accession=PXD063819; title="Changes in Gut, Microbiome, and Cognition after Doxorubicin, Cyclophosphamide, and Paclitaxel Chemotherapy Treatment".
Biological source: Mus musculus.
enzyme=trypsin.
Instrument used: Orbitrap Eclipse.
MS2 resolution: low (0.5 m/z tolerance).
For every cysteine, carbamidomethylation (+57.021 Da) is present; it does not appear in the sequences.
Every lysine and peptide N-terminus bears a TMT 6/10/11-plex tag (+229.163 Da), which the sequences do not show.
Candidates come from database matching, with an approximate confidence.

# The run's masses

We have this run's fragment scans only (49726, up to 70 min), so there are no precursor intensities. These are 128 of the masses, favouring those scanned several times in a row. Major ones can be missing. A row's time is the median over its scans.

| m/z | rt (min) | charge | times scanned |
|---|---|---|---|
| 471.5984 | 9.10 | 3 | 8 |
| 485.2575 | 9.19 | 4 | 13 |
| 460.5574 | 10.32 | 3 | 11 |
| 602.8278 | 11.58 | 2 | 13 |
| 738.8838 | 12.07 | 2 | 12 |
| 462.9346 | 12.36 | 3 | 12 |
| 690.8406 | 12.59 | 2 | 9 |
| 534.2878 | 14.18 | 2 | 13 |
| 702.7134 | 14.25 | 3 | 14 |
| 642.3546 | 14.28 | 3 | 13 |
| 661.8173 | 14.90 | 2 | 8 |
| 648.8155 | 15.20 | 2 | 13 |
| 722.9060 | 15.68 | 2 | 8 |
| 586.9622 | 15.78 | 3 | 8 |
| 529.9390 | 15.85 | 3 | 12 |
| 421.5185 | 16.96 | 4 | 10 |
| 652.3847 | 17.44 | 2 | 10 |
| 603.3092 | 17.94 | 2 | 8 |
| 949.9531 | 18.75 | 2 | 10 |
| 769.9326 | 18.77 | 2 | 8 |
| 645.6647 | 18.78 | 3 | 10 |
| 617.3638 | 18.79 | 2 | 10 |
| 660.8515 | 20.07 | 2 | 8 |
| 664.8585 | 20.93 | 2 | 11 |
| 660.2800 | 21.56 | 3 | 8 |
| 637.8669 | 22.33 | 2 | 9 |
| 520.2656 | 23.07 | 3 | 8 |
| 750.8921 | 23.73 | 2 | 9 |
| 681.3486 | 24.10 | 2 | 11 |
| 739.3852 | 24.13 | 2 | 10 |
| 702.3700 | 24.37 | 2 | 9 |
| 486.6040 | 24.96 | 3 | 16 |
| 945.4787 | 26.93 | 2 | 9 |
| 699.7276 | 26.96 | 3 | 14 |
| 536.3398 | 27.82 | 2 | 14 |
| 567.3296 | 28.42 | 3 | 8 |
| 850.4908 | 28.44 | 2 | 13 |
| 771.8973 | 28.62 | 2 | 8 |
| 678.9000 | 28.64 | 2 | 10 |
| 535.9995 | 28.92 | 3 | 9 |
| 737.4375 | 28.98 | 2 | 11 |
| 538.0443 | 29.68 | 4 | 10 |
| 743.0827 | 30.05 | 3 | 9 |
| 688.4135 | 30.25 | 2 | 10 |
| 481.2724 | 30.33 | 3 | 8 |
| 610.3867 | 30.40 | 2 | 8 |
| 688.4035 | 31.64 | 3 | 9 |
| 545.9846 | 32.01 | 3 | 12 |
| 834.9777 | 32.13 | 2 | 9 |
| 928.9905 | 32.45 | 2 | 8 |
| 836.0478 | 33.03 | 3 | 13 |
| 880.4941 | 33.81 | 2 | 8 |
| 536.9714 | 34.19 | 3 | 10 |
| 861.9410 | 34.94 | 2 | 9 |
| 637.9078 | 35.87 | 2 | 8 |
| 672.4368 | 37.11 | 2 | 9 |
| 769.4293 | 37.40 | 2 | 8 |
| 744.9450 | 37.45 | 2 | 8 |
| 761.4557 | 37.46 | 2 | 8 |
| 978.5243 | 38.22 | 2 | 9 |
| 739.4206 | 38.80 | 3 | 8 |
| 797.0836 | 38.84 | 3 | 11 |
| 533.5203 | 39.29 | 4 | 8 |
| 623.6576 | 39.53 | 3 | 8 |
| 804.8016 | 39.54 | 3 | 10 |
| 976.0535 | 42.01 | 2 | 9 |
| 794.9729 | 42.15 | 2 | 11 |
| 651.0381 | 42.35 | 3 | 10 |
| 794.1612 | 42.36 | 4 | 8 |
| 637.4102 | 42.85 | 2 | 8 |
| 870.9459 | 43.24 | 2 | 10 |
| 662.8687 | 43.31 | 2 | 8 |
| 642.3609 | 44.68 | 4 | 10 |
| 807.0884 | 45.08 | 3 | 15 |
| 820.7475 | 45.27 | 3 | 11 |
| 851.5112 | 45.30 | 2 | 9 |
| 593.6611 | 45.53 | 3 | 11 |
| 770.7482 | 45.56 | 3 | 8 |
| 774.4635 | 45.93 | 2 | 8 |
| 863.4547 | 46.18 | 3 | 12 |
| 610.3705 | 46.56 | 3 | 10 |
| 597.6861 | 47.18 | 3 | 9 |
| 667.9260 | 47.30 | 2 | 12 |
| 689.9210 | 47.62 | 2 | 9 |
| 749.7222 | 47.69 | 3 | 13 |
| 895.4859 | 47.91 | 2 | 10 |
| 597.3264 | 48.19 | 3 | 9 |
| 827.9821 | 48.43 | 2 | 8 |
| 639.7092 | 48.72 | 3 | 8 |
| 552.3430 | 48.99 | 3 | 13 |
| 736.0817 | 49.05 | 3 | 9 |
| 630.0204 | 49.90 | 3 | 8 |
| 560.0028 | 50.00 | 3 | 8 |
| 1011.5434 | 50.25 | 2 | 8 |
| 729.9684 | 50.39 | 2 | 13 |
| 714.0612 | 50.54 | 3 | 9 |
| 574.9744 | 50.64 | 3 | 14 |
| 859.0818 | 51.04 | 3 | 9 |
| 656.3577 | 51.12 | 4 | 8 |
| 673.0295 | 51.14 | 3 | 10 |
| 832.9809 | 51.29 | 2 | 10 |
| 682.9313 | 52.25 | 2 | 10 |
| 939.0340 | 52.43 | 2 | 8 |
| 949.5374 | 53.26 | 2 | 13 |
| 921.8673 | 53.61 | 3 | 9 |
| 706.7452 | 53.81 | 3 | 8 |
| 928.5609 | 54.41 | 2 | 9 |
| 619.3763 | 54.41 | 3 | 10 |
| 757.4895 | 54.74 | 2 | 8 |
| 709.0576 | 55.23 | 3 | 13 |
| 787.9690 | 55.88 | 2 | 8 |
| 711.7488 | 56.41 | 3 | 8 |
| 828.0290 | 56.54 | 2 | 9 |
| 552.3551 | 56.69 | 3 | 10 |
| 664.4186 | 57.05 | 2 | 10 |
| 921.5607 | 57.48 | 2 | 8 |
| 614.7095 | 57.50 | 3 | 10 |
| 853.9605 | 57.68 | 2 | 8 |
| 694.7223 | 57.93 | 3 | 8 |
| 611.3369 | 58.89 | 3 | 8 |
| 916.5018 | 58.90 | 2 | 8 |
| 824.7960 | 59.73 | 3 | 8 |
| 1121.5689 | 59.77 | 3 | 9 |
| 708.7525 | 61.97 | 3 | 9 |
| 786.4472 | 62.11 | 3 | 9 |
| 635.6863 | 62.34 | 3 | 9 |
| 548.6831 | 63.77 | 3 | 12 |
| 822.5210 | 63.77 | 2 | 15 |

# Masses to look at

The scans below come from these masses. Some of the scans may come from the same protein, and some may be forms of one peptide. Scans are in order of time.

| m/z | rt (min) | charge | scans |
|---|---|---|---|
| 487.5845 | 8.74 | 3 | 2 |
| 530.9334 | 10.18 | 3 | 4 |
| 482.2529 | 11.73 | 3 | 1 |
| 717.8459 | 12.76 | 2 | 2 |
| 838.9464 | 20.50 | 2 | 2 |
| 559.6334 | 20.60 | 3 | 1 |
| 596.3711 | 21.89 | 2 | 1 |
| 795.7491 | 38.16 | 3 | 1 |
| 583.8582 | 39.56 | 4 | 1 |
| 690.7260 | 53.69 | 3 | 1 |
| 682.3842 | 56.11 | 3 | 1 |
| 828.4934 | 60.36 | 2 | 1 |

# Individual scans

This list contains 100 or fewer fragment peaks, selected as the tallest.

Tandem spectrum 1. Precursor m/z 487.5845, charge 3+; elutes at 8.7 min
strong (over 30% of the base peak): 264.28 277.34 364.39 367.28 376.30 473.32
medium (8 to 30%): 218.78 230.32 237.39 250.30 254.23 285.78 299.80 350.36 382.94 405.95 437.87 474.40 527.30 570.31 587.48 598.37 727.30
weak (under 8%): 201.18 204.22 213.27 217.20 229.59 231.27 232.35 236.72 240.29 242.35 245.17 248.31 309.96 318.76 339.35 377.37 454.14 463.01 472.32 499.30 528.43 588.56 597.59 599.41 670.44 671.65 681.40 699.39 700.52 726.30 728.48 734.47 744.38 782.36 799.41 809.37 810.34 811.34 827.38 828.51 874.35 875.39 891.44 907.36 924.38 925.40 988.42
Peaks accounted for:
  376.30 y1
  473.32 y2
  237.39 y2++
  587.48 y3
  734.47 y4
  367.28 b1
  527.30 b2
  264.28 b2++
  598.37 b3
  299.80 b3++
  727.30 b4
  364.39 b4++
  874.35 b5
  437.87 b5++
  988.42 b6
  339.35 a1
  499.30 a2
  570.31 a3
  377.37 y1 M+1
  474.40 y2 M+1
  528.43 b2 M+1
  588.56 y3 M+1
  599.41 b3 M+1
  728.48 b4 M+1
  875.39 b5 M+1
Call: HCAEM[+15.9949]NPK
Estimated confidence: 0.99

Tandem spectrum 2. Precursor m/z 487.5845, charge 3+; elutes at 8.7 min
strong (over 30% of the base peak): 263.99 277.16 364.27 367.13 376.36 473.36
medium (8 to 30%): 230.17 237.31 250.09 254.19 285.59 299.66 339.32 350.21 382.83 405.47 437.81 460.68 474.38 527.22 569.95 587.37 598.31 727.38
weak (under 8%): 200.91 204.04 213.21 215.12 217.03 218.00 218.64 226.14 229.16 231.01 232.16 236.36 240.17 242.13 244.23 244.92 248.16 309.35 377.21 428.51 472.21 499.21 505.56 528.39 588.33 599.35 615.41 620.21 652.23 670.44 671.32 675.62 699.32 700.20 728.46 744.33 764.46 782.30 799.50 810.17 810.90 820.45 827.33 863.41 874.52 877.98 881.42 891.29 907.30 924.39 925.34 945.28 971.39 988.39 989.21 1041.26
Same precursor as scan 1 and at about the same time. The peaks in common include that scan's b4++, b5, b5++, b6, y1, y2, y2++ and y3.
Peaks accounted for:
  376.36 y1
  473.36 y2
  237.31 y2++
  587.37 y3
  863.41 y5
  367.13 b1
  527.22 b2
  263.99 b2++
  598.31 b3
  299.66 b3++
  727.38 b4
  364.27 b4++
  874.52 b5
  437.81 b5++
  988.39 b6
  339.32 a1
  499.21 a2
  377.21 y1 M+1
  474.38 y2 M+1
  528.39 b2 M+1
  588.33 y3 M+1
  599.35 b3 M+1
  728.46 b4 M+1
  989.21 b6 M+1
Call: HCAEM[+15.9949]NPK
Estimated confidence: 0.99

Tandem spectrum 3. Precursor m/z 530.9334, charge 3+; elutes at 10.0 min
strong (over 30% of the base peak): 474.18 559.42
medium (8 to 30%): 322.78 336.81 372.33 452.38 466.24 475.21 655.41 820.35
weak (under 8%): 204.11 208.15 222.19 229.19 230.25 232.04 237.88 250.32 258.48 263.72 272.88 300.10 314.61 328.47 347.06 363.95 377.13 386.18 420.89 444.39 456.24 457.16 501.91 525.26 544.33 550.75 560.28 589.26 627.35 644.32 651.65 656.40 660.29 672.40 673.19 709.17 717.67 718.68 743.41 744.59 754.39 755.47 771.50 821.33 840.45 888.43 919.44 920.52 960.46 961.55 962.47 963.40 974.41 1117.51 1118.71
Peaks accounted for:
  377.13 y3
  474.18 y4
  589.26 y5
  660.29 y6
  820.35 y7
  919.44 y8
  544.33 b3
  672.40 b4
  336.81 b4++
  771.50 b5
  466.24 b6++
  501.91 b7++
  1117.51 b8
  559.42 b8++
  456.24 y4-H2O
  655.41 b4-NH3
  754.39 b5-NH3
  475.21 y4 M+1
  656.40 b4-NH3 M+1
  755.47 b5-NH3 M+1
  821.33 y7 M+1
  920.52 y8 M+1
  1118.71 b8 M+1
Call: RGTQVCADPSDR
Estimated confidence: 0.99

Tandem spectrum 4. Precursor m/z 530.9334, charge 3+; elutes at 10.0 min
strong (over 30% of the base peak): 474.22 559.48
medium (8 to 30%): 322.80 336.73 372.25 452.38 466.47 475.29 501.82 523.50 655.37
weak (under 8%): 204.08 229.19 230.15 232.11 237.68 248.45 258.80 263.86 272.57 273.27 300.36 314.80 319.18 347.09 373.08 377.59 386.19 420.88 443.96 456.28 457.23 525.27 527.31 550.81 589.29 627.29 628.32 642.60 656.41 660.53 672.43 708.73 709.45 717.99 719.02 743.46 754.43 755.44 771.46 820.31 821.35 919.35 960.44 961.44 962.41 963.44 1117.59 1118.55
The same precursor as scan 3 and at about the same time. Recurring here: that scan's b6++, b7++, b8, b8++, y4, y5, y7 and y8.
Peaks accounted for:
  474.22 y4
  589.29 y5
  820.31 y7
  919.35 y8
  672.43 b4
  336.73 b4++
  771.46 b5
  466.47 b6++
  501.82 b7++
  1117.59 b8
  559.48 b8++
  456.28 y4-H2O
  527.31 b3-NH3
  655.37 b4-NH3
  754.43 b5-NH3
  743.46 a5
  475.29 y4 M+1
  656.41 b4-NH3 M+1
  755.44 b5-NH3 M+1
  821.35 y7 M+1
  1118.55 b8 M+1
Call: RGTQVCADPSDR
Estimated confidence: 0.99

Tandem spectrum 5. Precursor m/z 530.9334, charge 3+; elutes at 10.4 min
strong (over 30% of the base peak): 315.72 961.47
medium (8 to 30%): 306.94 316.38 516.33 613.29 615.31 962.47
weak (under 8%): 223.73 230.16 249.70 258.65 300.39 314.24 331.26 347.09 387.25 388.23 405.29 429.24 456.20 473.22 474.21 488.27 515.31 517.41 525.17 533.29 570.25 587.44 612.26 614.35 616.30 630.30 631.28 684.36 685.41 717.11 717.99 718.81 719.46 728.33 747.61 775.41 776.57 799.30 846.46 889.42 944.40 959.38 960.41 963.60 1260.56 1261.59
Peaks accounted for:
  331.26 y2
  533.29 y4
  630.30 y5
  315.72 y5++
  388.23 b2
  516.33 b3
  615.31 b4
  775.41 b5
  846.46 b6
  961.47 b7
  1260.56 b10
  314.24 y2-NH3
  515.31 y4-H2O
  612.26 y5-H2O
  613.29 y5-NH3
  959.38 y8-NH3
  488.27 a3
  517.41 b3 M+1
  614.35 y5-NH3 M+1
  616.30 b4 M+1
  631.28 y5 M+1
  776.57 b5 M+1
  960.41 y8-NH3 M+1
  962.47 b7 M+1
  1261.59 b10 M+1
Call: GTQVCADPSDRR
Estimated confidence: 0.99

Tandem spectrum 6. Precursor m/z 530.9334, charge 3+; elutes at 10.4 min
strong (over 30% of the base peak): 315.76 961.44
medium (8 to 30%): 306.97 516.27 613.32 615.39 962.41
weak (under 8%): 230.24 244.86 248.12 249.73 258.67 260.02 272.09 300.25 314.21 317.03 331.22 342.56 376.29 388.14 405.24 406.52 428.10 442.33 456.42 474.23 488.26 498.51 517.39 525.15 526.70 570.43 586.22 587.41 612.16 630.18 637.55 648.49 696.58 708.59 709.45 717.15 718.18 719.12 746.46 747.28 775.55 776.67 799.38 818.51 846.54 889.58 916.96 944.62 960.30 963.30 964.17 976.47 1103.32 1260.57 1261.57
The same precursor as scan 5 and at about the same time. Shared peaks include scan 5's b2, b3, b4, b6, b7, b10, y2 and y5++.
Peaks accounted for:
  331.22 y2
  315.76 y5++
  976.47 y8
  388.14 b2
  516.27 b3
  615.39 b4
  846.54 b6
  961.44 b7
  1260.57 b10
  314.21 y2-NH3
  613.32 y5-NH3
  488.26 a3
  587.41 a4
  517.39 b3 M+1
  962.41 b7 M+1
  1261.57 b10 M+1
Call: GTQVCADPSDRR
Estimated confidence: 0.99

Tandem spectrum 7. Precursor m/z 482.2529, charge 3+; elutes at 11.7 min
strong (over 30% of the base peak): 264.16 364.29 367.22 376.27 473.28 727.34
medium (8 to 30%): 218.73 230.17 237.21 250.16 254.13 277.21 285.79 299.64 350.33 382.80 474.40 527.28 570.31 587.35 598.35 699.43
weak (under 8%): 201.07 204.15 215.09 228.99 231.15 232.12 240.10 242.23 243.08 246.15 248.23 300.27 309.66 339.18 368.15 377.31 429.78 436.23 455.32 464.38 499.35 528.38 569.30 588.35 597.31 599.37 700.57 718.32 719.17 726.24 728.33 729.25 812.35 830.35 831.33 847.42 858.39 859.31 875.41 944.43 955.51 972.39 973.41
Against scan 1, this peptide measures about 15.99 Da lighter. Shared peaks include scan 1's b3, b3++, b4, b4++, y1, y2, y2++ and y3. Shifted by that mass, divided by the ion's charge: that scan's b5 to 858.39, b5++ to 429.78, b6 to 972.39, y4 to 718.32.
Peaks accounted for:
  376.27 y1
  473.28 y2
  237.21 y2++
  587.35 y3
  718.32 y4
  847.42 y5
  367.22 b1
  527.28 b2
  264.16 b2++
  598.35 b3
  299.64 b3++
  727.34 b4
  364.29 b4++
  858.39 b5
  429.78 b5++
  972.39 b6
  455.32 y2-H2O
  339.18 a1
  499.35 a2
  570.31 a3 or y3-NH3
  368.15 b1 M+1
  377.31 y1 M+1
  474.40 y2 M+1
  528.38 b2 M+1
  588.35 y3 M+1
  599.37 b3 M+1
  719.17 y4 M+1
  728.33 b4 M+1
  859.31 b5 M+1
  973.41 b6 M+1
Call: HCAEMNPK
Estimated confidence: 0.99

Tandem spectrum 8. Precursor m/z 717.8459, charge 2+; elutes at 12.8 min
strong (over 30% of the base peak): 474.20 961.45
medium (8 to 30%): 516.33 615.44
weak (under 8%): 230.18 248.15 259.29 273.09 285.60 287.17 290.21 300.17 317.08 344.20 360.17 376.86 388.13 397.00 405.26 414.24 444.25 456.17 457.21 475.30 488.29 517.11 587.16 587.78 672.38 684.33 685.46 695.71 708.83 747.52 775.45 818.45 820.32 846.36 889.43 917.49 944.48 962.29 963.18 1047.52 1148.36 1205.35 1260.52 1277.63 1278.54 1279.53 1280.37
Relative to scan 3, this peptide measures about 156.10 Da lighter. The peaks in common include scan 3's y4. Shifted by that mass: that scan's b3 to 388.13 (b2 here), b4 to 516.33 (b3 here), b5 to 615.44 (b4 here), b8 to 961.45 (b7 here).
Peaks accounted for:
  474.20 y4
  287.17 b1
  388.13 b2
  516.33 b3
  615.44 b4
  775.45 b5
  846.36 b6
  961.45 b7
  1260.52 b10
  273.09 y2-NH3
  456.17 y4-H2O
  457.21 y4-NH3
  944.48 b7-NH3
  818.45 a6
  475.30 y4 M+1
  962.29 b7 M+1
Call: GTQVCADPSDR
Estimated confidence: 0.99

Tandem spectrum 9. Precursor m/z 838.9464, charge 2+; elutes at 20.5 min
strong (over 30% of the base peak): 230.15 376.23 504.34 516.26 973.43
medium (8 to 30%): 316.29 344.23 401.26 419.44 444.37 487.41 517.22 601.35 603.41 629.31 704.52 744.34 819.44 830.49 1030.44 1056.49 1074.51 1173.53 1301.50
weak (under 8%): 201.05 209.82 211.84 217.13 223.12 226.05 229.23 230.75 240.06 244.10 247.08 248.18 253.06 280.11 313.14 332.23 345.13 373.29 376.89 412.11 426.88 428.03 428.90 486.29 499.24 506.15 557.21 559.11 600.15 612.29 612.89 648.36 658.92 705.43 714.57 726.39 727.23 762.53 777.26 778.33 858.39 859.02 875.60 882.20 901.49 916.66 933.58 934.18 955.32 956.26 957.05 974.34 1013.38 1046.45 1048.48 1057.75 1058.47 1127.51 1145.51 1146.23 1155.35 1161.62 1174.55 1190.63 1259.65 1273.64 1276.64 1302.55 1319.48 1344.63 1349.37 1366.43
Peaks accounted for:
  376.23 y1
  504.34 y2
  603.41 y3
  704.52 y4
  819.44 y5
  933.58 y6
  1048.48 y7
  1161.62 y8
  1276.64 y9
  344.23 b1
  401.26 b2
  516.26 b3
  629.31 b4
  744.34 b5
  858.39 b6
  973.43 b7
  1074.51 b8
  1173.53 b9
  1301.50 b10
  486.29 y2-H2O
  1030.44 y7-H2O
  1259.65 y9-NH3
  499.24 b3-NH3
  612.29 b4-NH3
  726.39 b5-H2O
  1056.49 b8-H2O
  316.29 a1
  373.29 a2
  601.35 a4
  1046.45 a8
  1273.64 a10
  517.22 b3 M+1
  705.43 y4 M+1
  974.34 b7 M+1
  1174.55 b9 M+1
  1302.55 b10 M+1
Call: NGDIDNDTVQK
Estimated confidence: 0.99

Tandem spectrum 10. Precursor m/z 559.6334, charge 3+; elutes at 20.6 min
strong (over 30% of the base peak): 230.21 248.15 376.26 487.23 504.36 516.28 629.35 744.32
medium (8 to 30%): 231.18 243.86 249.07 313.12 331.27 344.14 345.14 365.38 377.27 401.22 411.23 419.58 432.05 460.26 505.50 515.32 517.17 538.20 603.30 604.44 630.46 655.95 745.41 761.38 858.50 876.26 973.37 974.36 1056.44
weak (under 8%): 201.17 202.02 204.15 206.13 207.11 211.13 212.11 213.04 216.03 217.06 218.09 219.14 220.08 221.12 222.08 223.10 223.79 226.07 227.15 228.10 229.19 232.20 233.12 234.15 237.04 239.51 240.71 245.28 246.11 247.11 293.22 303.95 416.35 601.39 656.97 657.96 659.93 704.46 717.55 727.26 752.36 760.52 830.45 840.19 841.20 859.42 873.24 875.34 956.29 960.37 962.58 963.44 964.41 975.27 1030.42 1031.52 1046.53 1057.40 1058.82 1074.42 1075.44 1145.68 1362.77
The same neutral mass as scan 9, in a different charge state and at about the same time. Shared peaks include that scan's b5, b6, b7, b8, y1, y2, y3 and y4.
Peaks accounted for:
  376.26 y1
  504.36 y2
  603.30 y3
  704.46 y4
  344.14 b1
  401.22 b2
  516.28 b3
  629.35 b4
  744.32 b5
  858.50 b6
  973.37 b7
  487.23 b7++
  1074.42 b8
  538.20 b8++
  1056.44 b8-H2O
  601.39 a4
  377.27 y1 M+1
  505.50 y2 M+1
  517.17 b3 M+1
  604.44 y3 M+1
  630.46 b4 M+1
  745.41 b5 M+1
  859.42 b6 M+1
  974.36 b7 M+1
  1057.40 b8-H2O M+1
Call: NGDIDNDTVQK
Estimated confidence: 0.99

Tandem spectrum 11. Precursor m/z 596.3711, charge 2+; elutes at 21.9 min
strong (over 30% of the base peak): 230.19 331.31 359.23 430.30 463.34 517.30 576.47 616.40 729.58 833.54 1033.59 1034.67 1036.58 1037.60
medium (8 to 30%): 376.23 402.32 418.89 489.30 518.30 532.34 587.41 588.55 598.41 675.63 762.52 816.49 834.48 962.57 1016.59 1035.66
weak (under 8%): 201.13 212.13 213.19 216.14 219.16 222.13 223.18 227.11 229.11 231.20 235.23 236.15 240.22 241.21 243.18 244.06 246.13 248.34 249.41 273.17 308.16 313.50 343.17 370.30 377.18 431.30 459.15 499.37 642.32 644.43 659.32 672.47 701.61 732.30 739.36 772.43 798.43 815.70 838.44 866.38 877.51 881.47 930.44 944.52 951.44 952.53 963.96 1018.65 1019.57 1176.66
Peaks accounted for:
  376.23 y1
  463.34 y2
  576.47 y3
  675.63 y4
  762.52 y5
  833.54 y6
  359.23 b1
  430.30 b2
  517.30 b3
  616.40 b4
  729.58 b5
  816.49 b6
  499.37 b3-H2O
  598.41 b4-H2O
  798.43 b6-H2O
  331.31 a1
  402.32 a2
  489.30 a3
  587.41 precursor-H2O++
  377.18 y1 M+1
  431.30 b2 M+1
  518.30 b3 M+1
  834.48 y6 M+1
Call: EASVISK
Estimated confidence: 0.99

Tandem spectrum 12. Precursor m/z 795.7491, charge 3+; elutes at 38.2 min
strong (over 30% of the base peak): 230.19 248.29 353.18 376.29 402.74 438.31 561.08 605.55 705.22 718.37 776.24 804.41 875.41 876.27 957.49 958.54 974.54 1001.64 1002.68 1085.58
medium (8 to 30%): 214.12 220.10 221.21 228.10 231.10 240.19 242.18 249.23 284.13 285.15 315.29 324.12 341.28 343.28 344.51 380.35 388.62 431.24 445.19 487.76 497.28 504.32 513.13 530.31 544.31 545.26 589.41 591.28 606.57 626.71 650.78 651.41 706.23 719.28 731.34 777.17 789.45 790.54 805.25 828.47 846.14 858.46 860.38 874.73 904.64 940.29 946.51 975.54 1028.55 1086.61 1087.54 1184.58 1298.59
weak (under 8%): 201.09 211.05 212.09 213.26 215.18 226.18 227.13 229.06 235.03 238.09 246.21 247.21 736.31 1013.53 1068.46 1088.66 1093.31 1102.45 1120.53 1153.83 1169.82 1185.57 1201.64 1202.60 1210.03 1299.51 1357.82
Peaks accounted for:
  530.31 y5
  718.37 y7
  789.45 y8
  860.38 y9
  957.49 y10
  1028.55 y11
  1085.58 y12
  1184.58 y13
  1298.59 y14
  431.24 b2
  591.28 b3
  705.22 b4
  353.18 b4++
  804.41 b5
  402.74 b5++
  875.41 b6
  974.54 b7
  1201.64 b9
  1357.82 b11
  946.51 a7
  706.23 b4 M+1
  719.28 y7 M+1
  790.54 y8 M+1
  805.25 b5 M+1
  876.27 b6 M+1
  958.54 y10 M+1
  975.54 b7 M+1
  1086.61 y12 M+1
  1185.57 y13 M+1
  1202.60 b9 M+1
  1299.51 y14 M+1
Call: SNCNVAVINVGAPAAGMNAAVR
Estimated confidence: 0.98

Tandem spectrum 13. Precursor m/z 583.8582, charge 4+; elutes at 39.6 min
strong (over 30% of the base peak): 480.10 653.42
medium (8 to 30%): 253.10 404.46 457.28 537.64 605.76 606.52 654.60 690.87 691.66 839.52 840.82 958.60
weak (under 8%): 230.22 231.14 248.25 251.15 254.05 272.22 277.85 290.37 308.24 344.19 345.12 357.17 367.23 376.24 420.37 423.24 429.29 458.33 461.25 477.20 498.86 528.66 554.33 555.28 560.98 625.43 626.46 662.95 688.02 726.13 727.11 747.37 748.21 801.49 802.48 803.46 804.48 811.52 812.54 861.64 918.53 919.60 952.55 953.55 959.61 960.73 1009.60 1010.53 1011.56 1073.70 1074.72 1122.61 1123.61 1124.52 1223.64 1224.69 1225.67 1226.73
Peaks accounted for:
  376.24 y1
  958.60 y4
  480.10 y4++
  1073.70 y5
  537.64 y5++
  605.76 y6++
  690.87 y8++
  747.37 y9++
  840.82 y10++
  344.19 b1
  457.28 b2
  554.33 b3
  653.42 b4
  839.52 b5
  952.55 b6
  1009.60 b7
  1122.61 b8
  688.02 b10++
  429.29 a2
  625.43 a4
  811.52 a5
  458.33 b2 M+1
  654.60 b4 M+1
  953.55 b6 M+1
  959.61 y4 M+1
  1010.53 b7 M+1
  1074.72 y5 M+1
Call: NLPVWIGLHDPQKK
Estimated confidence: 0.99

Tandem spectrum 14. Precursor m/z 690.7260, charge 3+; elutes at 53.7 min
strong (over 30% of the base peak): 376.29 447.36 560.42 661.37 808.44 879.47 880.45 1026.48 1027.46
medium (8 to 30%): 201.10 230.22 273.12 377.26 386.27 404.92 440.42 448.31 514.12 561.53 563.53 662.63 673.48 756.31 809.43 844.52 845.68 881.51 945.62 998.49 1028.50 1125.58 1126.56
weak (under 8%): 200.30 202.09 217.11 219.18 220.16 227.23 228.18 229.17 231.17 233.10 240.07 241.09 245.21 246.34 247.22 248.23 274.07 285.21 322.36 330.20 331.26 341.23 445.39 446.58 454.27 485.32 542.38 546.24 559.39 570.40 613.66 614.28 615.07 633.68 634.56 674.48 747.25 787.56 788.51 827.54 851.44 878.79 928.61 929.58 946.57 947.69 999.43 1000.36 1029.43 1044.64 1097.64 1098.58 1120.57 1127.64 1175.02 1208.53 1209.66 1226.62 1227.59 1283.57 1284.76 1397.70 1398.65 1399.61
Peaks accounted for:
  376.29 y1
  447.36 y2
  560.42 y3
  673.48 y4
  787.56 y5
  844.52 y6
  945.62 y7
  1044.64 y8
  445.39 b2
  546.24 b3
  661.37 b4
  808.44 b5
  404.92 b5++
  879.47 b6
  440.42 b6++
  1026.48 b7
  1125.58 b8
  563.53 b8++
  1226.62 b9
  1397.70 b11
  756.31 b12++
  542.38 y3-H2O
  827.54 y6-NH3
  928.61 y7-NH3
  851.44 a6
  998.49 a7
  514.12 b7++ or y8-H2O++
  377.26 y1 M+1
  448.31 y2 M+1
  561.53 y3 M+1
  674.48 y4 M+1
  788.51 y5 M+1
  809.43 b5 M+1
  880.45 b6 M+1
  929.58 y7-NH3 M+1
  946.57 y7 M+1
  1027.46 b7 M+1
  1126.56 b8 M+1
Call: SQTDFAFVTGNLIAK
Estimated confidence: 0.99

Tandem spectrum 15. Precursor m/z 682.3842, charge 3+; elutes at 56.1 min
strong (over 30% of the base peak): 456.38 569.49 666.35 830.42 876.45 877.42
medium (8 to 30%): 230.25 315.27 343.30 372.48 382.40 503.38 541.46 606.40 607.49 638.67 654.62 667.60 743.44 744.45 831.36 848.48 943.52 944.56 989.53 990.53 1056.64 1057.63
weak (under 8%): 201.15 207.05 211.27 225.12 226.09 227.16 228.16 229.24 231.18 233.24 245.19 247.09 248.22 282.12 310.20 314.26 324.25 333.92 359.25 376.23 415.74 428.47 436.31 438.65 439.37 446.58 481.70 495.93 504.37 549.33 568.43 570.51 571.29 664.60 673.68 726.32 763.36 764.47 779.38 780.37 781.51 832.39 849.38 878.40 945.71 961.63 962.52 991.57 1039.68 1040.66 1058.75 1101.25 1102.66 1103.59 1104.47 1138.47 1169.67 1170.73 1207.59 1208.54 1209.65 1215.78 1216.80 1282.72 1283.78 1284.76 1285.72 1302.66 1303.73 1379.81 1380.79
Peaks accounted for:
  436.31 y4
  549.33 y5
  606.40 y6
  743.44 y7
  372.48 y7++
  830.42 y8
  415.74 y8++
  943.52 y9
  315.27 y9+++
  1056.64 y10
  1169.67 y11
  1379.81 y13
  359.25 b1
  503.38 b3
  666.35 b4
  763.36 b5
  382.40 b5++
  876.45 b6
  989.53 b7
  1102.66 b8
  1215.78 b9
  848.48 a6
  504.37 b3 M+1
  607.49 y6 M+1
  744.45 y7 M+1
  764.47 b5 M+1
  831.36 y8 M+1
  877.42 b6 M+1
  990.53 b7 M+1
  1057.63 y10 M+1
  1103.59 b8 M+1
  1380.79 y13 M+1
Call: ESGYPLIILSHGLGGFR
Estimated confidence: 0.99

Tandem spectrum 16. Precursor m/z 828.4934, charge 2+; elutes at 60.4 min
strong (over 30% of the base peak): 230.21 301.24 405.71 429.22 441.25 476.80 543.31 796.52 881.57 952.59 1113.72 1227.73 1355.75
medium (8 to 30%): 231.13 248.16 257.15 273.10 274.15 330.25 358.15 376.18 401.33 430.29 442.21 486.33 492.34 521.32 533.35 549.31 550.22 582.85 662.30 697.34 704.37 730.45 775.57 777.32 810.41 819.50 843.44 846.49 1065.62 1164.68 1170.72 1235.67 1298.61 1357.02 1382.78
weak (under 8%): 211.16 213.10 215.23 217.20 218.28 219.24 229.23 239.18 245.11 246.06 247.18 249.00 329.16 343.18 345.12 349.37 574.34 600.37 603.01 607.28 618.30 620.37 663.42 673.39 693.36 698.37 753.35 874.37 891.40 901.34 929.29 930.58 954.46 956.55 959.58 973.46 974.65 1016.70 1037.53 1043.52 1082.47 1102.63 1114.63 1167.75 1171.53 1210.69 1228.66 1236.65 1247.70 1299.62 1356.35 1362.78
Peaks accounted for:
  274.15 y2
  492.34 y4
  704.37 y6
  775.57 y7
  846.49 y8
  959.58 y9
  1016.70 y10
  1113.72 y11
  1170.72 y12
  1227.73 y13
  1298.61 y14
  1355.75 y15
  301.24 b1
  358.15 b2
  429.22 b3
  486.33 b4
  543.31 b5
  697.34 b7
  810.41 b8
  881.57 b9
  952.59 b10
  1065.62 b11
  1164.68 b12
  1235.67 b13
  1382.78 b14
  257.15 y2-NH3
  574.34 y5-NH3
  1210.69 y13-NH3
  273.10 a1
  330.25 a2
  401.33 a3
  819.50 precursor-H2O++
  430.29 b3 M+1
  698.37 b7 M+1
  1114.63 y11 M+1
  1171.53 y12 M+1
  1228.66 y13 M+1
  1236.65 b13 M+1
  1299.62 y14 M+1
Call: AGAGGPGLAALVAFVR
Estimated confidence: 0.99

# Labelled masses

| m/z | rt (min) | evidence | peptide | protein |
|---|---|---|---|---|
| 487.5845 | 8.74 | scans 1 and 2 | HCAEM[+15.9949]NPK | Reg4 |
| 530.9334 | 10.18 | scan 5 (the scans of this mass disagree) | GTQVCADPSDRR | Ccl6 |
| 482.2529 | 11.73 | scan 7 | HCAEMNPK | Reg4 |
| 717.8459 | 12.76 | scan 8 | GTQVCADPSDR | Ccl6 |
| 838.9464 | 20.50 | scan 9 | NGDIDNDTVQK | Pfkp |
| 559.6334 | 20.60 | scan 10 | NGDIDNDTVQK | Pfkp |
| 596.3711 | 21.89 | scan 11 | EASVISK | Reg4 |
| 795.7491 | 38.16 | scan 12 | SNCNVAVINVGAPAAGMNAAVR | Pfkp |
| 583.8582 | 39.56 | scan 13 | NLPVWIGLHDPQKK | Reg4 |
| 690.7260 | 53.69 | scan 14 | SQTDFAFVTGNLIAK | Pafah2 |
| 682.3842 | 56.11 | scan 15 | ESGYPLIILSHGLGGFR | Pafah2 |
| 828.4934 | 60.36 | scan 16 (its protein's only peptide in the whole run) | AGAGGPGLAALVAFVR | Mri1 (rests on one peptide) |

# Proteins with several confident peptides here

- Scans 1, 2, 7, 11 and 13: 3 peptides of Regenerating islet-derived protein 4 (Reg4, Q9D8G5). These scans cover residues 74-80, 88-101 and 127-134 of its 157 residues.
- Scans 3, 4, 5, 6 and 8: 3 peptides of C-C motif chemokine 6 (Ccl6, P27784). These scans cover residues 84-96 of its 116 residues.
- Scans 9, 10 and 12: 2 peptides of ATP-dependent 6-phosphofructokinase, platelet type (Pfkp, Q9WUA3). These scans cover residues 150-160 and 408-429 of its 784 residues.
- Scans 14 and 15: 2 peptides of Platelet-activating factor acetylhydrolase 2, cytoplasmic (Pafah2, Q8VDG7). These scans cover residues 97-113 and 314-328 of its 390 residues.